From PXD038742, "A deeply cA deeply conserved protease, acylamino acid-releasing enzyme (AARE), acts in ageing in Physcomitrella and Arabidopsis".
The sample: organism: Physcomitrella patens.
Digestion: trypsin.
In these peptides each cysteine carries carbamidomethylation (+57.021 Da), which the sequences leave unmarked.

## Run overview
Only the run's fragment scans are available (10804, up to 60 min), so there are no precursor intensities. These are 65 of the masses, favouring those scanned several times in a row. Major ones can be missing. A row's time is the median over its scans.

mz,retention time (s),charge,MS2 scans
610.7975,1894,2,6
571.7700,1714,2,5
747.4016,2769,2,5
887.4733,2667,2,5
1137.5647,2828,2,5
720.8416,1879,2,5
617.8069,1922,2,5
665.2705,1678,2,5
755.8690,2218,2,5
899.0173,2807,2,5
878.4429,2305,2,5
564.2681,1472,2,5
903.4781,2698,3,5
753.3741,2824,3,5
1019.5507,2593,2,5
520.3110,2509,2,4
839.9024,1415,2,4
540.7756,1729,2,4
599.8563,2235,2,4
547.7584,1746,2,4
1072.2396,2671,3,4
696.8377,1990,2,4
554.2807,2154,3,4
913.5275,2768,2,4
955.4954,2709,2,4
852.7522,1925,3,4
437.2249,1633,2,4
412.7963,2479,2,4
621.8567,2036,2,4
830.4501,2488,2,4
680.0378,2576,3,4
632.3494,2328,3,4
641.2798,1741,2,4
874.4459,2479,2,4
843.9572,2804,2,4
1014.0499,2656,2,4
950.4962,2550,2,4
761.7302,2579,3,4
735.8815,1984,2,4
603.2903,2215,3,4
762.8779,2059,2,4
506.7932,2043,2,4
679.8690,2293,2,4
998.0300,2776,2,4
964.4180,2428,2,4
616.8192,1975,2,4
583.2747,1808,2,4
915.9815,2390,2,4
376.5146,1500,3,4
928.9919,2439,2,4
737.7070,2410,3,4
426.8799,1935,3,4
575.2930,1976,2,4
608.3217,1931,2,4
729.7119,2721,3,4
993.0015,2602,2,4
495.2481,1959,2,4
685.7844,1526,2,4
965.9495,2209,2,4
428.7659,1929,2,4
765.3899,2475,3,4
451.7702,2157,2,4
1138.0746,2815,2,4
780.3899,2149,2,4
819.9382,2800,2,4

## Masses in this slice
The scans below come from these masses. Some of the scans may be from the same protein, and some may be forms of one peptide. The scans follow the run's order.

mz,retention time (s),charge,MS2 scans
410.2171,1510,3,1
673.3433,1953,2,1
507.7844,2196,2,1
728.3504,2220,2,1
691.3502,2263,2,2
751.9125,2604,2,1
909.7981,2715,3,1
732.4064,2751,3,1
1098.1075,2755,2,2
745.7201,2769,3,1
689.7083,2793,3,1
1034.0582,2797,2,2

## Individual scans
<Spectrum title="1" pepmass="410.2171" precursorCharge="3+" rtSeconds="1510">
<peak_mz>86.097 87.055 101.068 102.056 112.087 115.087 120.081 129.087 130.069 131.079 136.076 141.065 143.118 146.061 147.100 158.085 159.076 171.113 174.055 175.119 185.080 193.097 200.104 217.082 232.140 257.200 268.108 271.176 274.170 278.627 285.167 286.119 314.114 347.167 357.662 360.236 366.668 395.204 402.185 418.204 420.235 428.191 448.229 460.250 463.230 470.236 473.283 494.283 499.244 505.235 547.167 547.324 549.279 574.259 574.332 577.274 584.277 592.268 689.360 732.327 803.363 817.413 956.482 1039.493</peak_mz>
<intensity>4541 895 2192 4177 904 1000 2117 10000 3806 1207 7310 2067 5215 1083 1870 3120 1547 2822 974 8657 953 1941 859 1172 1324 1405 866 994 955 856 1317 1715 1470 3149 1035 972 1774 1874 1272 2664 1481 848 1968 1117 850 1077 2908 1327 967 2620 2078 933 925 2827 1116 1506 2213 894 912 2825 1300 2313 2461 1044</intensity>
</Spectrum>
Best candidate: SRPENATGGALR
Confidence: very likely, 90%
From: DNA polymerase epsilon catalytic subunit (LOC112290298, A0A2K1JKR7, Physcomitrium patens)
Labelled peaks: 86.097 -> immonium L/I | 87.055 -> immonium N | 102.056 -> immonium E | 112.087 -> immonium R-NH3 | 175.119 -> y1 | 271.176 -> y2-NH3 | 470.236 -> b4 | 473.283 -> y5 | 574.332 -> y6 | 584.277 -> b5
Another precursor seems to contribute: RGAYEEQGYR, 3+, precursor 410.19. Ions: 285.167 -> b3 | 395.204 -> y3 | 448.229 -> b4 | 577.274 -> b5

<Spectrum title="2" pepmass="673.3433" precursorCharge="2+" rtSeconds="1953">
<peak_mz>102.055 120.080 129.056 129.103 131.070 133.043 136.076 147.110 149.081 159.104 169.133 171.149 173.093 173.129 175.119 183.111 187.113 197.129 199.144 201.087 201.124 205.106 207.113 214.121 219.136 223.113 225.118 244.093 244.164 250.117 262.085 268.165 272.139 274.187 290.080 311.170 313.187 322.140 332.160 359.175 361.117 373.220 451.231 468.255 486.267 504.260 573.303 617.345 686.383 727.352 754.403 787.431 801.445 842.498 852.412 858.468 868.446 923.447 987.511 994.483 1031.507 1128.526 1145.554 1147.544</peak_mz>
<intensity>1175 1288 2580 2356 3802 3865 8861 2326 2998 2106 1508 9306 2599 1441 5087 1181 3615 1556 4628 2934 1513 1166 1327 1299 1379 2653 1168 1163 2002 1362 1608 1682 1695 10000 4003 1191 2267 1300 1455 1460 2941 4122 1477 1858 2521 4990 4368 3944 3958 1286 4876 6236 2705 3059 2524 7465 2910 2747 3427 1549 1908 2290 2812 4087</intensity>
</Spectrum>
Best candidate: VVCEATLSPDVR
Confidence: near certain, 99%
From: Importin N-terminal domain-containing protein (LOC112284502, A9TD66, Physcomitrium patens)
Labelled peaks: 102.055 -> immonium E | 133.043 -> immonium C(cam) | 171.149 -> a2 | 175.119 -> y1 | 199.144 -> b2 | 274.187 -> y2 | 359.175 -> b3 | 361.117 -> CEA internal | 468.255 -> y4-H2O | 486.267 -> y4 | 573.303 -> y5 | 686.383 -> y6 | 787.431 -> y7 | 858.468 -> y8 | 987.511 -> y9 | 1147.544 -> y10
Another precursor seems to contribute: VVNYNHIMPTR, 2+, precursor 672.35. Ions: 313.187 -> b3 | 373.220 -> y3 | 504.260 -> y4 | 617.345 -> y5 | 727.352 -> b6 | 754.403 -> y6 | 868.446 -> y7 | 1031.507 -> y8 | 1145.554 -> y9

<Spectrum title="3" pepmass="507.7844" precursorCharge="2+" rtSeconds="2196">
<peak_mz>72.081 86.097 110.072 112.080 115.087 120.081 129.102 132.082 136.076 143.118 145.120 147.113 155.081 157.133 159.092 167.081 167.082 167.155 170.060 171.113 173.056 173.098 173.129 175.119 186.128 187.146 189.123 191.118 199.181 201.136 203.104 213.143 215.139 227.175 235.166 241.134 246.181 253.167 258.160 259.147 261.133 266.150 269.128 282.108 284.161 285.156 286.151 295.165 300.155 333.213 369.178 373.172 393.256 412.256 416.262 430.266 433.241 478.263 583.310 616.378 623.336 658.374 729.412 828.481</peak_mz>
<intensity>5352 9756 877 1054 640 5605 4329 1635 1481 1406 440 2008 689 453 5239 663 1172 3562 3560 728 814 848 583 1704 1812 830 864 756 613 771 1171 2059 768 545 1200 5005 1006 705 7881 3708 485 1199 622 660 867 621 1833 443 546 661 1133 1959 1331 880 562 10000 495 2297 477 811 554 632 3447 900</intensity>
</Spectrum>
Best candidate: WVALDPSVK
Confidence: near certain, 99%
From: Importin N-terminal domain-containing protein (LOC112284502, A9TD66, Physcomitrium patens)
Labelled peaks: 72.081 -> immonium V | 86.097 -> immonium L/I | 129.102 -> y1-H2O | 143.118 -> VA-CO internal | 147.113 -> y1 | 159.092 -> immonium W | 171.113 -> VA internal | 246.181 -> y2 | 258.160 -> a2 | 266.150 -> PSV-H2O internal | 284.161 -> PSV internal | 286.151 -> b2 | 300.155 -> ALD internal | 333.213 -> y3 | 412.256 -> y4-H2O | 430.266 -> y4 | 658.374 -> y6 | 729.412 -> y7 | 828.481 -> y8

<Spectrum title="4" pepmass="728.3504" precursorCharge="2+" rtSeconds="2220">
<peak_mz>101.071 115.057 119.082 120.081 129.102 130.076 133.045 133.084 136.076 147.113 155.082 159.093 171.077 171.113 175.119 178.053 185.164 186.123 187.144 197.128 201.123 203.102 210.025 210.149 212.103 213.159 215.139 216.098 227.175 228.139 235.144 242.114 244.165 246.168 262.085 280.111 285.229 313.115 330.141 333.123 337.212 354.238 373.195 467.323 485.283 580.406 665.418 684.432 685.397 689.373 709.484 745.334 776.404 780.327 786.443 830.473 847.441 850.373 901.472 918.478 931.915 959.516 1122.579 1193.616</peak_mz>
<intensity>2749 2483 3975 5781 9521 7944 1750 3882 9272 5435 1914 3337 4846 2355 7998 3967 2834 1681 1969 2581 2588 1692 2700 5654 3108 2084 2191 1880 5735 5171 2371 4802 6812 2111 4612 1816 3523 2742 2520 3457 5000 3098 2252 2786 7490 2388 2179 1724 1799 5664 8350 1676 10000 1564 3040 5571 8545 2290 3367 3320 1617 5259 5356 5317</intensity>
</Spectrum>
Best candidate: TCAYETLNEVVR via the M+1 peak
Confidence: very likely, 85%
From: a variant or close relative of Importin N-terminal domain-containing protein (LOC112284502, A9TD66, Physcomitrium patens)
Labelled peaks: 136.076 -> immonium Y | 175.119 -> y1 | 262.085 -> b2 | 333.123 -> b3 | 830.473 -> y7 | 959.516 -> y8 | 1122.579 -> y9 | 1193.616 -> y10

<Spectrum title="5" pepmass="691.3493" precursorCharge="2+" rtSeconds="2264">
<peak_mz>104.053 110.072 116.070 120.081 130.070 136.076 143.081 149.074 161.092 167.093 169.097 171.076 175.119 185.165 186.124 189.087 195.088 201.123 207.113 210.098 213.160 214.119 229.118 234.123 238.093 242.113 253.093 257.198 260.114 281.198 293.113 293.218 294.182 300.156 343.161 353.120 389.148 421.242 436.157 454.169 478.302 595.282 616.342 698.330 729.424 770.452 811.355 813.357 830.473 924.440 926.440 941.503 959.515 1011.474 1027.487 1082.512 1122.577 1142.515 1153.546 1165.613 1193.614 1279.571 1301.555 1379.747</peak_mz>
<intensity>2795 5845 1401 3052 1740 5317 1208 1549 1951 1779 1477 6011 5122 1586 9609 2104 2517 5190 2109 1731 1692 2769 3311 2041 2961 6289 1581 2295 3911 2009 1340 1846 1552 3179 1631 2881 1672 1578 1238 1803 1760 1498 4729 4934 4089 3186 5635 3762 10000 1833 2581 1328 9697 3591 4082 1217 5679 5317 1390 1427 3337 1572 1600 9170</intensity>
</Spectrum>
Best candidate: TSAYETLNEVVR
Confidence: near certain, 99%
From: Importin N-terminal domain-containing protein (LOC112284502, A9TD66, Physcomitrium patens)
Labelled peaks: 136.076 -> immonium Y | 161.092 -> a2 | 171.076 -> b2-H2O | 175.119 -> y1 | 189.087 -> b2 | 242.113 -> b3-H2O | 343.161 -> NEV internal | 616.342 -> y5 | 729.424 -> y6 | 830.473 -> y7 | 941.503 -> y8-H2O | 959.515 -> y8 | 1122.577 -> y9 | 1193.614 -> y10

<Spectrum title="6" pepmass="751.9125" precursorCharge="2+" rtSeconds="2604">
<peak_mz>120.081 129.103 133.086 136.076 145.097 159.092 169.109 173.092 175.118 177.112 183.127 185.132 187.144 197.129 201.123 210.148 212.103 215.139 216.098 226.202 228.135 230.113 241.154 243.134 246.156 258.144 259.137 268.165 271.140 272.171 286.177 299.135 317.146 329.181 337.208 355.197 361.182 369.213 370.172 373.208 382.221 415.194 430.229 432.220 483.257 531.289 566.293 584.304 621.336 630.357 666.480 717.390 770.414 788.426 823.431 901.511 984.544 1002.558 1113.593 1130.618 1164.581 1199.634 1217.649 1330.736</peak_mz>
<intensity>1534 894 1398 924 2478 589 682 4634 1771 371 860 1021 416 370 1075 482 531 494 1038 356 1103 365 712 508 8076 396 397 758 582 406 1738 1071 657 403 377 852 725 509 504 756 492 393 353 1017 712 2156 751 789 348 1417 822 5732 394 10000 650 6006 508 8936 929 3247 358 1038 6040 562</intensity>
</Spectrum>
Best candidate: TALSQTLASVVADAR
Confidence: near certain, 99%
From: Importin N-terminal domain-containing protein (LOC112284502, A9TD66, Physcomitrium patens)
Labelled peaks: 145.097 -> a2 | 173.092 -> b2 | 175.118 -> y1 | 187.144 -> TL-CO internal | 197.129 -> TL-H2O internal | 201.123 -> LS internal | 212.103 -> QT-H2O internal | 215.139 -> TL internal | 216.098 -> SQ internal | 230.113 -> QT internal | 246.156 -> y2 | 258.144 -> ASV internal | 268.165 -> b3-H2O | 286.177 -> b3 | 299.135 -> SQT-H2O internal | 317.146 -> SQT internal | 329.181 -> LSQ internal | 355.197 -> b4-H2O | 361.182 -> y3 | 373.208 -> b4 | 415.194 -> y4-NH3 | 430.229 -> LSQT internal | 432.220 -> y4 | 483.257 -> b5-H2O | 531.289 -> y5 | 584.304 -> b6-H2O | 630.357 -> y6 | 717.390 -> y7 | 770.414 -> y8-H2O | 788.426 -> y8 | 901.511 -> y9 | 984.544 -> y10-H2O | 1002.558 -> y10 | 1113.593 -> y11-NH3 | 1130.618 -> y11 | 1199.634 -> y12-H2O | 1217.649 -> y12 | 1330.736 -> y13

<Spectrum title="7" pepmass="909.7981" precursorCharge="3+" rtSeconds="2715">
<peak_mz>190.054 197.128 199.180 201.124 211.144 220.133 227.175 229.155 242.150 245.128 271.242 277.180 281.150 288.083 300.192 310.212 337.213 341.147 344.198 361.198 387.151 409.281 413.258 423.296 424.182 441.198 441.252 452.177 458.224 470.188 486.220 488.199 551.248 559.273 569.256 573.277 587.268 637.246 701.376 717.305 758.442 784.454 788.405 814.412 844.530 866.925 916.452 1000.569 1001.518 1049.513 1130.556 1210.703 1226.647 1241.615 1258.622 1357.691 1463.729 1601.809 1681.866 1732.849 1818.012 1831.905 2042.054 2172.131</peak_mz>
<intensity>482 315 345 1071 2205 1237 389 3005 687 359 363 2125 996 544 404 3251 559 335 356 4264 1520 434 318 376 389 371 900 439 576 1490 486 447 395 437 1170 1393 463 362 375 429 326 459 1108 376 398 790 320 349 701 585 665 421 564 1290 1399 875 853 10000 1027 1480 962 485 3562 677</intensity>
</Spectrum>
Best candidate: TVGDDVVPLVMPFVQENVSKPDWR
Confidence: near certain, 99%
From: Importin N-terminal domain-containing protein (LOC112284502, A9TD66, Physcomitrium patens)
Labelled peaks: 197.128 -> VP internal | 201.124 -> b2 | 211.144 -> PL internal | 245.128 -> PF internal | 288.083 -> GDD internal | 310.212 -> VPL internal | 344.198 -> LVM internal | 361.198 -> y2 | 387.151 -> VGDD internal | 409.281 -> VVPL internal | 441.252 -> PLVM internal | 470.188 -> b5-H2O | 488.199 -> b5 | 559.273 -> a6 | 569.256 -> b6-H2O | 573.277 -> y4 | 587.268 -> b6 | 701.376 -> y5 | 788.405 -> y6 | 866.925 -> y14++ | 1001.518 -> y8 | 1130.556 -> y9 | 1258.622 -> y10 | 1357.691 -> y11 | 1601.809 -> y13 | 1732.849 -> y14 | 1831.905 -> y15 | 2042.054 -> y17

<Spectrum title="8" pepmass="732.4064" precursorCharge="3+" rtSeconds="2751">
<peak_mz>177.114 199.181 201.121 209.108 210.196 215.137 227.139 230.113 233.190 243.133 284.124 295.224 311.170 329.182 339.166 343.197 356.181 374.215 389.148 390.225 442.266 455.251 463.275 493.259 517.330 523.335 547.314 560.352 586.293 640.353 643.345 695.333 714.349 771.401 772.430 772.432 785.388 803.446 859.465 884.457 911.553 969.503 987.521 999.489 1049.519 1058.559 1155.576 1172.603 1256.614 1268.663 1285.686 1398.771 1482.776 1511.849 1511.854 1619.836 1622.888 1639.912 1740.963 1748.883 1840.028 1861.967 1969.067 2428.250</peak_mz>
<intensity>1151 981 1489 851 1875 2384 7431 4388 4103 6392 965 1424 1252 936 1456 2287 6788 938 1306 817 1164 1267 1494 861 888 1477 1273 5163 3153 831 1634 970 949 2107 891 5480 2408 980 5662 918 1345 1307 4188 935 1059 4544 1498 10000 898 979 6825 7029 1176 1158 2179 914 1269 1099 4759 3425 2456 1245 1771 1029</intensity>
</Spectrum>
Best candidate: (+42.01)-ALEVTQILLNAQSPDGTVRK
Confidence: near certain, 99%
From: Importin N-terminal domain-containing protein (LOC112284502, A9TD66, Physcomitrium patens)
Labelled peaks: 201.121 -> VT internal | 215.137 -> LE-CO internal | 227.139 -> b2 | 230.113 -> TQ internal | 243.133 -> LE internal | 311.170 -> VTQ-H2O internal | 329.182 -> VTQ internal | 343.197 -> TQI internal | 356.181 -> b3 | 442.266 -> VTQI internal | 455.251 -> b4 | 560.352 -> y5 | 643.345 -> y12++ | 772.432 -> y7 | 859.465 -> y8 | 969.503 -> y9-H2O | 987.521 -> y9 | 1058.559 -> y10 | 1155.576 -> y11-NH3 | 1172.603 -> y11 | 1268.663 -> y12-NH3 | 1285.686 -> y12 | 1398.771 -> y13 | 1511.854 -> y14 | 1622.888 -> y15-NH3 | 1639.912 -> y15 | 1740.963 -> y16 | 1840.028 -> y17 | 1969.067 -> y18

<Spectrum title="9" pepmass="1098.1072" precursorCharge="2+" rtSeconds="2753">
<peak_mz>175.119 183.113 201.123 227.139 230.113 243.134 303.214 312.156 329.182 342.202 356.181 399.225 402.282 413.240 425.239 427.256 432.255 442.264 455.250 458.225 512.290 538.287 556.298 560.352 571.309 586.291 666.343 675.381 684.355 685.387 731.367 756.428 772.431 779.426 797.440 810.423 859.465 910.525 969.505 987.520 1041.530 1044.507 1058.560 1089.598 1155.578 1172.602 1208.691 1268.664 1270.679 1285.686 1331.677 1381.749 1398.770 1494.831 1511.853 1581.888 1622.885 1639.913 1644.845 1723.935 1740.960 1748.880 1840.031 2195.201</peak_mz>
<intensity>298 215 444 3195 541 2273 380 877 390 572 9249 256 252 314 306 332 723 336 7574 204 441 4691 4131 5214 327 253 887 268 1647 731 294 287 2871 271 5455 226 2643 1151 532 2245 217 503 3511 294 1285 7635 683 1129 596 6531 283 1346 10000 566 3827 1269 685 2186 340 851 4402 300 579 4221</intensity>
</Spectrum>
Same neutral mass as scan 8, at another charge and at about the same time. Shared peaks include that scan's y10, y11, y12, y13, y14, y15, y16 and y17.
Best candidate: (+42.01)-ALEVTQILLNAQSPDGTVRK
Confidence: near certain, 99%
From: Importin N-terminal domain-containing protein (LOC112284502, A9TD66, Physcomitrium patens)
Labelled peaks: 183.113 -> VT-H2O internal | 201.123 -> VT internal | 227.139 -> b2 | 230.113 -> TQ internal | 243.134 -> LE internal | 303.214 -> y2 | 329.182 -> VTQ internal | 342.202 -> LEV internal | 356.181 -> b3 | 402.282 -> y3 | 427.256 -> a4 | 442.264 -> VTQI internal | 455.250 -> b4 | 458.225 -> EVTQ internal | 538.287 -> b5-H2O | 556.298 -> b5 | 560.352 -> y5 | 666.343 -> b6-H2O | 675.381 -> y6 | 684.355 -> b6 | 756.428 -> y14++ | 772.431 -> y7 | 779.426 -> b7-H2O | 797.440 -> b7 | 859.465 -> y8 | 910.525 -> b8 | 969.505 -> y9-H2O | 987.520 -> y9 | 1041.530 -> y10-NH3 | 1058.560 -> y10 | 1089.598 -> p-NH3++ | 1155.578 -> y11-NH3 | 1172.602 -> y11 | 1208.691 -> b11 | 1268.664 -> y12-NH3 | 1285.686 -> y12 | 1381.749 -> y13-NH3 | 1398.770 -> y13 | 1494.831 -> y14-NH3 | 1511.853 -> y14 | 1622.885 -> y15-NH3 | 1639.913 -> y15 | 1723.935 -> y16-NH3 | 1740.960 -> y16 | 1840.031 -> y17 | 2195.201 -> p

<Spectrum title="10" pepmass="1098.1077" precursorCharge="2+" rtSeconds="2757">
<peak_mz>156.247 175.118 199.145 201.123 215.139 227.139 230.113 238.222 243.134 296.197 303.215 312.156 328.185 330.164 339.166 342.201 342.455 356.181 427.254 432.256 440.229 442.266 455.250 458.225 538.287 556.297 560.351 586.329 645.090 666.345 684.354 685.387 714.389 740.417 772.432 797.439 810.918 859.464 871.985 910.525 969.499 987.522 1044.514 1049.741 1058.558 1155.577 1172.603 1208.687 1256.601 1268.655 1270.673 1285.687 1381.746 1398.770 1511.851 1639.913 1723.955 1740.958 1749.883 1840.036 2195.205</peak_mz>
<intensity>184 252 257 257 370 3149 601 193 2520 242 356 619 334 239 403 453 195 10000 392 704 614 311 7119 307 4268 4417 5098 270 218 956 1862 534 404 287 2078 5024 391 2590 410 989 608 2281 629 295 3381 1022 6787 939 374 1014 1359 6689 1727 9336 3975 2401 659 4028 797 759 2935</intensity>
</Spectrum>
The same precursor as scan 9 and at about the same time. Recurring here: scan 9's y10, y11, y12, y13, y14, y15, y16 and y17.
Best candidate: (+42.01)-ALEVTQILLNAQSPDGTVRK
Confidence: near certain, 99%
From: Importin N-terminal domain-containing protein (LOC112284502, A9TD66, Physcomitrium patens)
Labelled peaks: 199.145 -> a2 | 201.123 -> VT internal | 215.139 -> LE-CO internal | 227.139 -> b2 | 230.113 -> TQ internal | 243.134 -> LE internal | 303.215 -> y2 | 312.156 -> EVT-H2O internal | 328.185 -> a3 | 330.164 -> EVT internal | 342.201 -> LEV internal | 356.181 -> b3 | 427.254 -> a4 | 442.266 -> VTQI internal | 455.250 -> b4 | 458.225 -> EVTQ internal | 538.287 -> b5-H2O | 556.297 -> b5 | 560.351 -> y5 | 666.345 -> b6-H2O | 684.354 -> b6 | 772.432 -> y7 | 797.439 -> b7 | 859.464 -> y8 | 910.525 -> b8 | 987.522 -> y9 | 1058.558 -> y10 | 1155.577 -> y11-NH3 | 1172.603 -> y11 | 1208.687 -> b11 | 1268.655 -> y12-NH3 | 1285.687 -> y12 | 1381.746 -> y13-NH3 | 1398.770 -> y13 | 1511.851 -> y14 | 1639.913 -> y15 | 1740.958 -> y16 | 1840.036 -> y17 | 2195.205 -> p

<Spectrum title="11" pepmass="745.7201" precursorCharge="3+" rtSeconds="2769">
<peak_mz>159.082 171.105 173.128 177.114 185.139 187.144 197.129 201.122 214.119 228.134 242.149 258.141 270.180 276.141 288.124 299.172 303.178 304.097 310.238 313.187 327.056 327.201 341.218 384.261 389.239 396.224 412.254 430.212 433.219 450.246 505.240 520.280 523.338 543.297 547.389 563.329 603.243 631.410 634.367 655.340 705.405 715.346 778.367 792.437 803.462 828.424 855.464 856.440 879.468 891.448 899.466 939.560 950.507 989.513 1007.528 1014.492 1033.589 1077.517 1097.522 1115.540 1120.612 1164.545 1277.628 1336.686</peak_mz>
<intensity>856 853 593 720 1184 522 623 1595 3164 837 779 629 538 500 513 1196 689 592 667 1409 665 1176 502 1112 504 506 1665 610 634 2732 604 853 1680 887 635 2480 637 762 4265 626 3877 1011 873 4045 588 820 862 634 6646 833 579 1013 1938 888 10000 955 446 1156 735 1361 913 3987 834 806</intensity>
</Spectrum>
Best candidate: AAIGVMGDLADTLGASSAALFQR
Confidence: near certain, 99%
From: Importin N-terminal domain-containing protein (LOC112284502, A9TD66, Physcomitrium patens)
Labelled peaks: 242.149 -> AIG internal | 270.180 -> IGV internal | 303.178 -> y2 | 304.097 -> MGD internal | 313.187 -> b4 | 341.218 -> AIGV internal | 384.261 -> a5 | 412.254 -> b5 | 433.219 -> y3-NH3 | 450.246 -> y3 | 543.297 -> b6 | 563.329 -> y4 | 634.367 -> y5 | 705.405 -> y6 | 715.346 -> b8 | 792.437 -> y7 | 828.424 -> b9 | 879.468 -> y8 | 899.466 -> b10 | 950.507 -> y9 | 989.513 -> y10-H2O | 1007.528 -> y10 | 1014.492 -> b11 | 1097.522 -> b12-H2O | 1115.540 -> b12 | 1120.612 -> y11 | 1336.686 -> y13

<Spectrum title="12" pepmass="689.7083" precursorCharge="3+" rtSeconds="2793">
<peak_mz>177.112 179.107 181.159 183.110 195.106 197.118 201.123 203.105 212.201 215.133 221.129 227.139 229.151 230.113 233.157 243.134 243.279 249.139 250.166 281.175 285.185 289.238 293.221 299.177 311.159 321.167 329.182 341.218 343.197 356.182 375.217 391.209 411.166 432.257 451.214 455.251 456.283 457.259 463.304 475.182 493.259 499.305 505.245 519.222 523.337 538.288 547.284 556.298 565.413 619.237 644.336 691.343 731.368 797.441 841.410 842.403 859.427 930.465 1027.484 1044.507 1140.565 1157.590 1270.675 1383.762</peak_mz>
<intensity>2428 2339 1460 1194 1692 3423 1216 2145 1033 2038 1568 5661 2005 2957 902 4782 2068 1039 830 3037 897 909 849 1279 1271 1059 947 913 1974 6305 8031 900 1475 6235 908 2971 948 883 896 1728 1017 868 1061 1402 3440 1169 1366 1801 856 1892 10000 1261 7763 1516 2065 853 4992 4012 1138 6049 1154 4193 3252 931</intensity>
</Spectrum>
Against scan 8, this peptide measures about 128.09 Da lighter. Recurring here: scan 8's b2, b3 and b4. Moved by the same mass: scan 8's y5 to 432.257 (y4 here), y7 to 644.336 (y6 here), y8 to 731.368 (y7 here), y9 to 859.427 (y8 here), y10 to 930.465 (y9 here).
Best candidate: (+42.01)-ALEVTQILLNAQSPDGTVR
Confidence: near certain, 99%
From: Importin N-terminal domain-containing protein (LOC112284502, A9TD66, Physcomitrium patens)
Labelled peaks: 201.123 -> VT internal | 227.139 -> b2 | 230.113 -> TQ internal | 243.134 -> LE internal | 329.182 -> VTQ internal | 341.218 -> LLN internal | 343.197 -> TQI internal | 356.182 -> b3 | 432.257 -> y4 | 455.251 -> b4 | 456.283 -> TQIL internal | 538.288 -> b5-H2O | 547.284 -> y5 | 556.298 -> b5 | 644.336 -> y6 | 731.368 -> y7 | 797.441 -> b7 | 841.410 -> y8-H2O | 842.403 -> y8-NH3 | 859.427 -> y8 | 930.465 -> y9 | 1027.484 -> y10-NH3 | 1044.507 -> y10 | 1140.565 -> y11-NH3 | 1157.590 -> y11 | 1270.675 -> y12 | 1383.762 -> y13

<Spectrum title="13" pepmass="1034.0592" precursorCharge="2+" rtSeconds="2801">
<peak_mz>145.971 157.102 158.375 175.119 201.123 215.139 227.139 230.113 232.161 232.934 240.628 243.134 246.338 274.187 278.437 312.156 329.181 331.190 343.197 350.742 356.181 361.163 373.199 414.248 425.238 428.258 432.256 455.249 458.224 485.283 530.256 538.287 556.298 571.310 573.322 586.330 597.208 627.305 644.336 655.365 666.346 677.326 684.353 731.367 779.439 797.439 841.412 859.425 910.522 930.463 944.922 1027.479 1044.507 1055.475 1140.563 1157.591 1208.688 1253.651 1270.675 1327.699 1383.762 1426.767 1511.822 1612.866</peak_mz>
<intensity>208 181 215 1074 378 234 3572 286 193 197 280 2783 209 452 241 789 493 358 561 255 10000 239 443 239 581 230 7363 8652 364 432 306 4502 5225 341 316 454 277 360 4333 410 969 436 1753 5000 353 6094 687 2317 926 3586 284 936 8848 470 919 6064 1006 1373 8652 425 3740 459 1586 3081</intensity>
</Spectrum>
Same neutral mass as scan 12, at another charge and at about the same time. Shared peaks include that scan's y6, y7, y8, y9, y10, y11, y12 and y13.
Best candidate: (+42.01)-ALEVTQILLNAQSPDGTVR
Confidence: near certain, 99%
From: Importin N-terminal domain-containing protein (LOC112284502, A9TD66, Physcomitrium patens)
Labelled peaks: 175.119 -> y1 | 201.123 -> VT internal | 215.139 -> LE-CO internal | 227.139 -> b2 | 230.113 -> TQ internal | 243.134 -> LE internal | 274.187 -> y2 | 329.181 -> VTQ internal | 343.197 -> TQI internal | 356.181 -> b3 | 414.248 -> y4-H2O | 432.256 -> y4 | 455.249 -> b4 | 458.224 -> EVTQ internal | 530.256 -> y5-NH3 | 538.287 -> b5-H2O | 556.298 -> b5 | 627.305 -> y6-NH3 | 644.336 -> y6 | 666.346 -> b6-H2O | 684.353 -> b6 | 731.367 -> y7 | 797.439 -> b7 | 841.412 -> y8-H2O | 859.425 -> y8 | 910.522 -> b8 | 930.463 -> y9 | 1027.479 -> y10-NH3 | 1044.507 -> y10 | 1140.563 -> y11-NH3 | 1157.591 -> y11 | 1208.688 -> b11 | 1253.651 -> y12-NH3 | 1270.675 -> y12 | 1383.762 -> y13 | 1511.822 -> y14 | 1612.866 -> y15

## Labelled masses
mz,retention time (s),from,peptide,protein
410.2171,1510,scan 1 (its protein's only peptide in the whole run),SRPENATGGALR,DNA polymerase epsilon catalytic subunit (A0A2K1JKR7) (rests on one peptide)
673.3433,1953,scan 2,VVCEATLSPDVR,Importin N-terminal domain-containing protein (A9TD66)
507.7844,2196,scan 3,WVALDPSVK,Importin N-terminal domain-containing protein (A9TD66)
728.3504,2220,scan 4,TCAYETLNEVVR via the M+1 peak,a variant or close relative of Importin N-terminal domain-containing protein (A9TD66)
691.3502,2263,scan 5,TSAYETLNEVVR,Importin N-terminal domain-containing protein (A9TD66)
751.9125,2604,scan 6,TALSQTLASVVADAR,Importin N-terminal domain-containing protein (A9TD66)
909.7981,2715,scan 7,TVGDDVVPLVMPFVQENVSKPDWR,Importin N-terminal domain-containing protein (A9TD66)
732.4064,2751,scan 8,(+42.01)-ALEVTQILLNAQSPDGTVRK,Importin N-terminal domain-containing protein (A9TD66)
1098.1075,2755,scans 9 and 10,(+42.01)-ALEVTQILLNAQSPDGTVRK,Importin N-terminal domain-containing protein (A9TD66)
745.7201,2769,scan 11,AAIGVMGDLADTLGASSAALFQR,Importin N-terminal domain-containing protein (A9TD66)
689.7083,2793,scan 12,(+42.01)-ALEVTQILLNAQSPDGTVR,Importin N-terminal domain-containing protein (A9TD66)
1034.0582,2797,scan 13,(+42.01)-ALEVTQILLNAQSPDGTVR,Importin N-terminal domain-containing protein (A9TD66)

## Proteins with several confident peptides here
- Scans 2, 3, 4, 5, 6, 7, 8, 9, 10, 11, 12 and 13: 9 peptides of Importin N-terminal domain-containing protein (LOC112284502, A9TD66, Physcomitrium patens) or of its close relatives.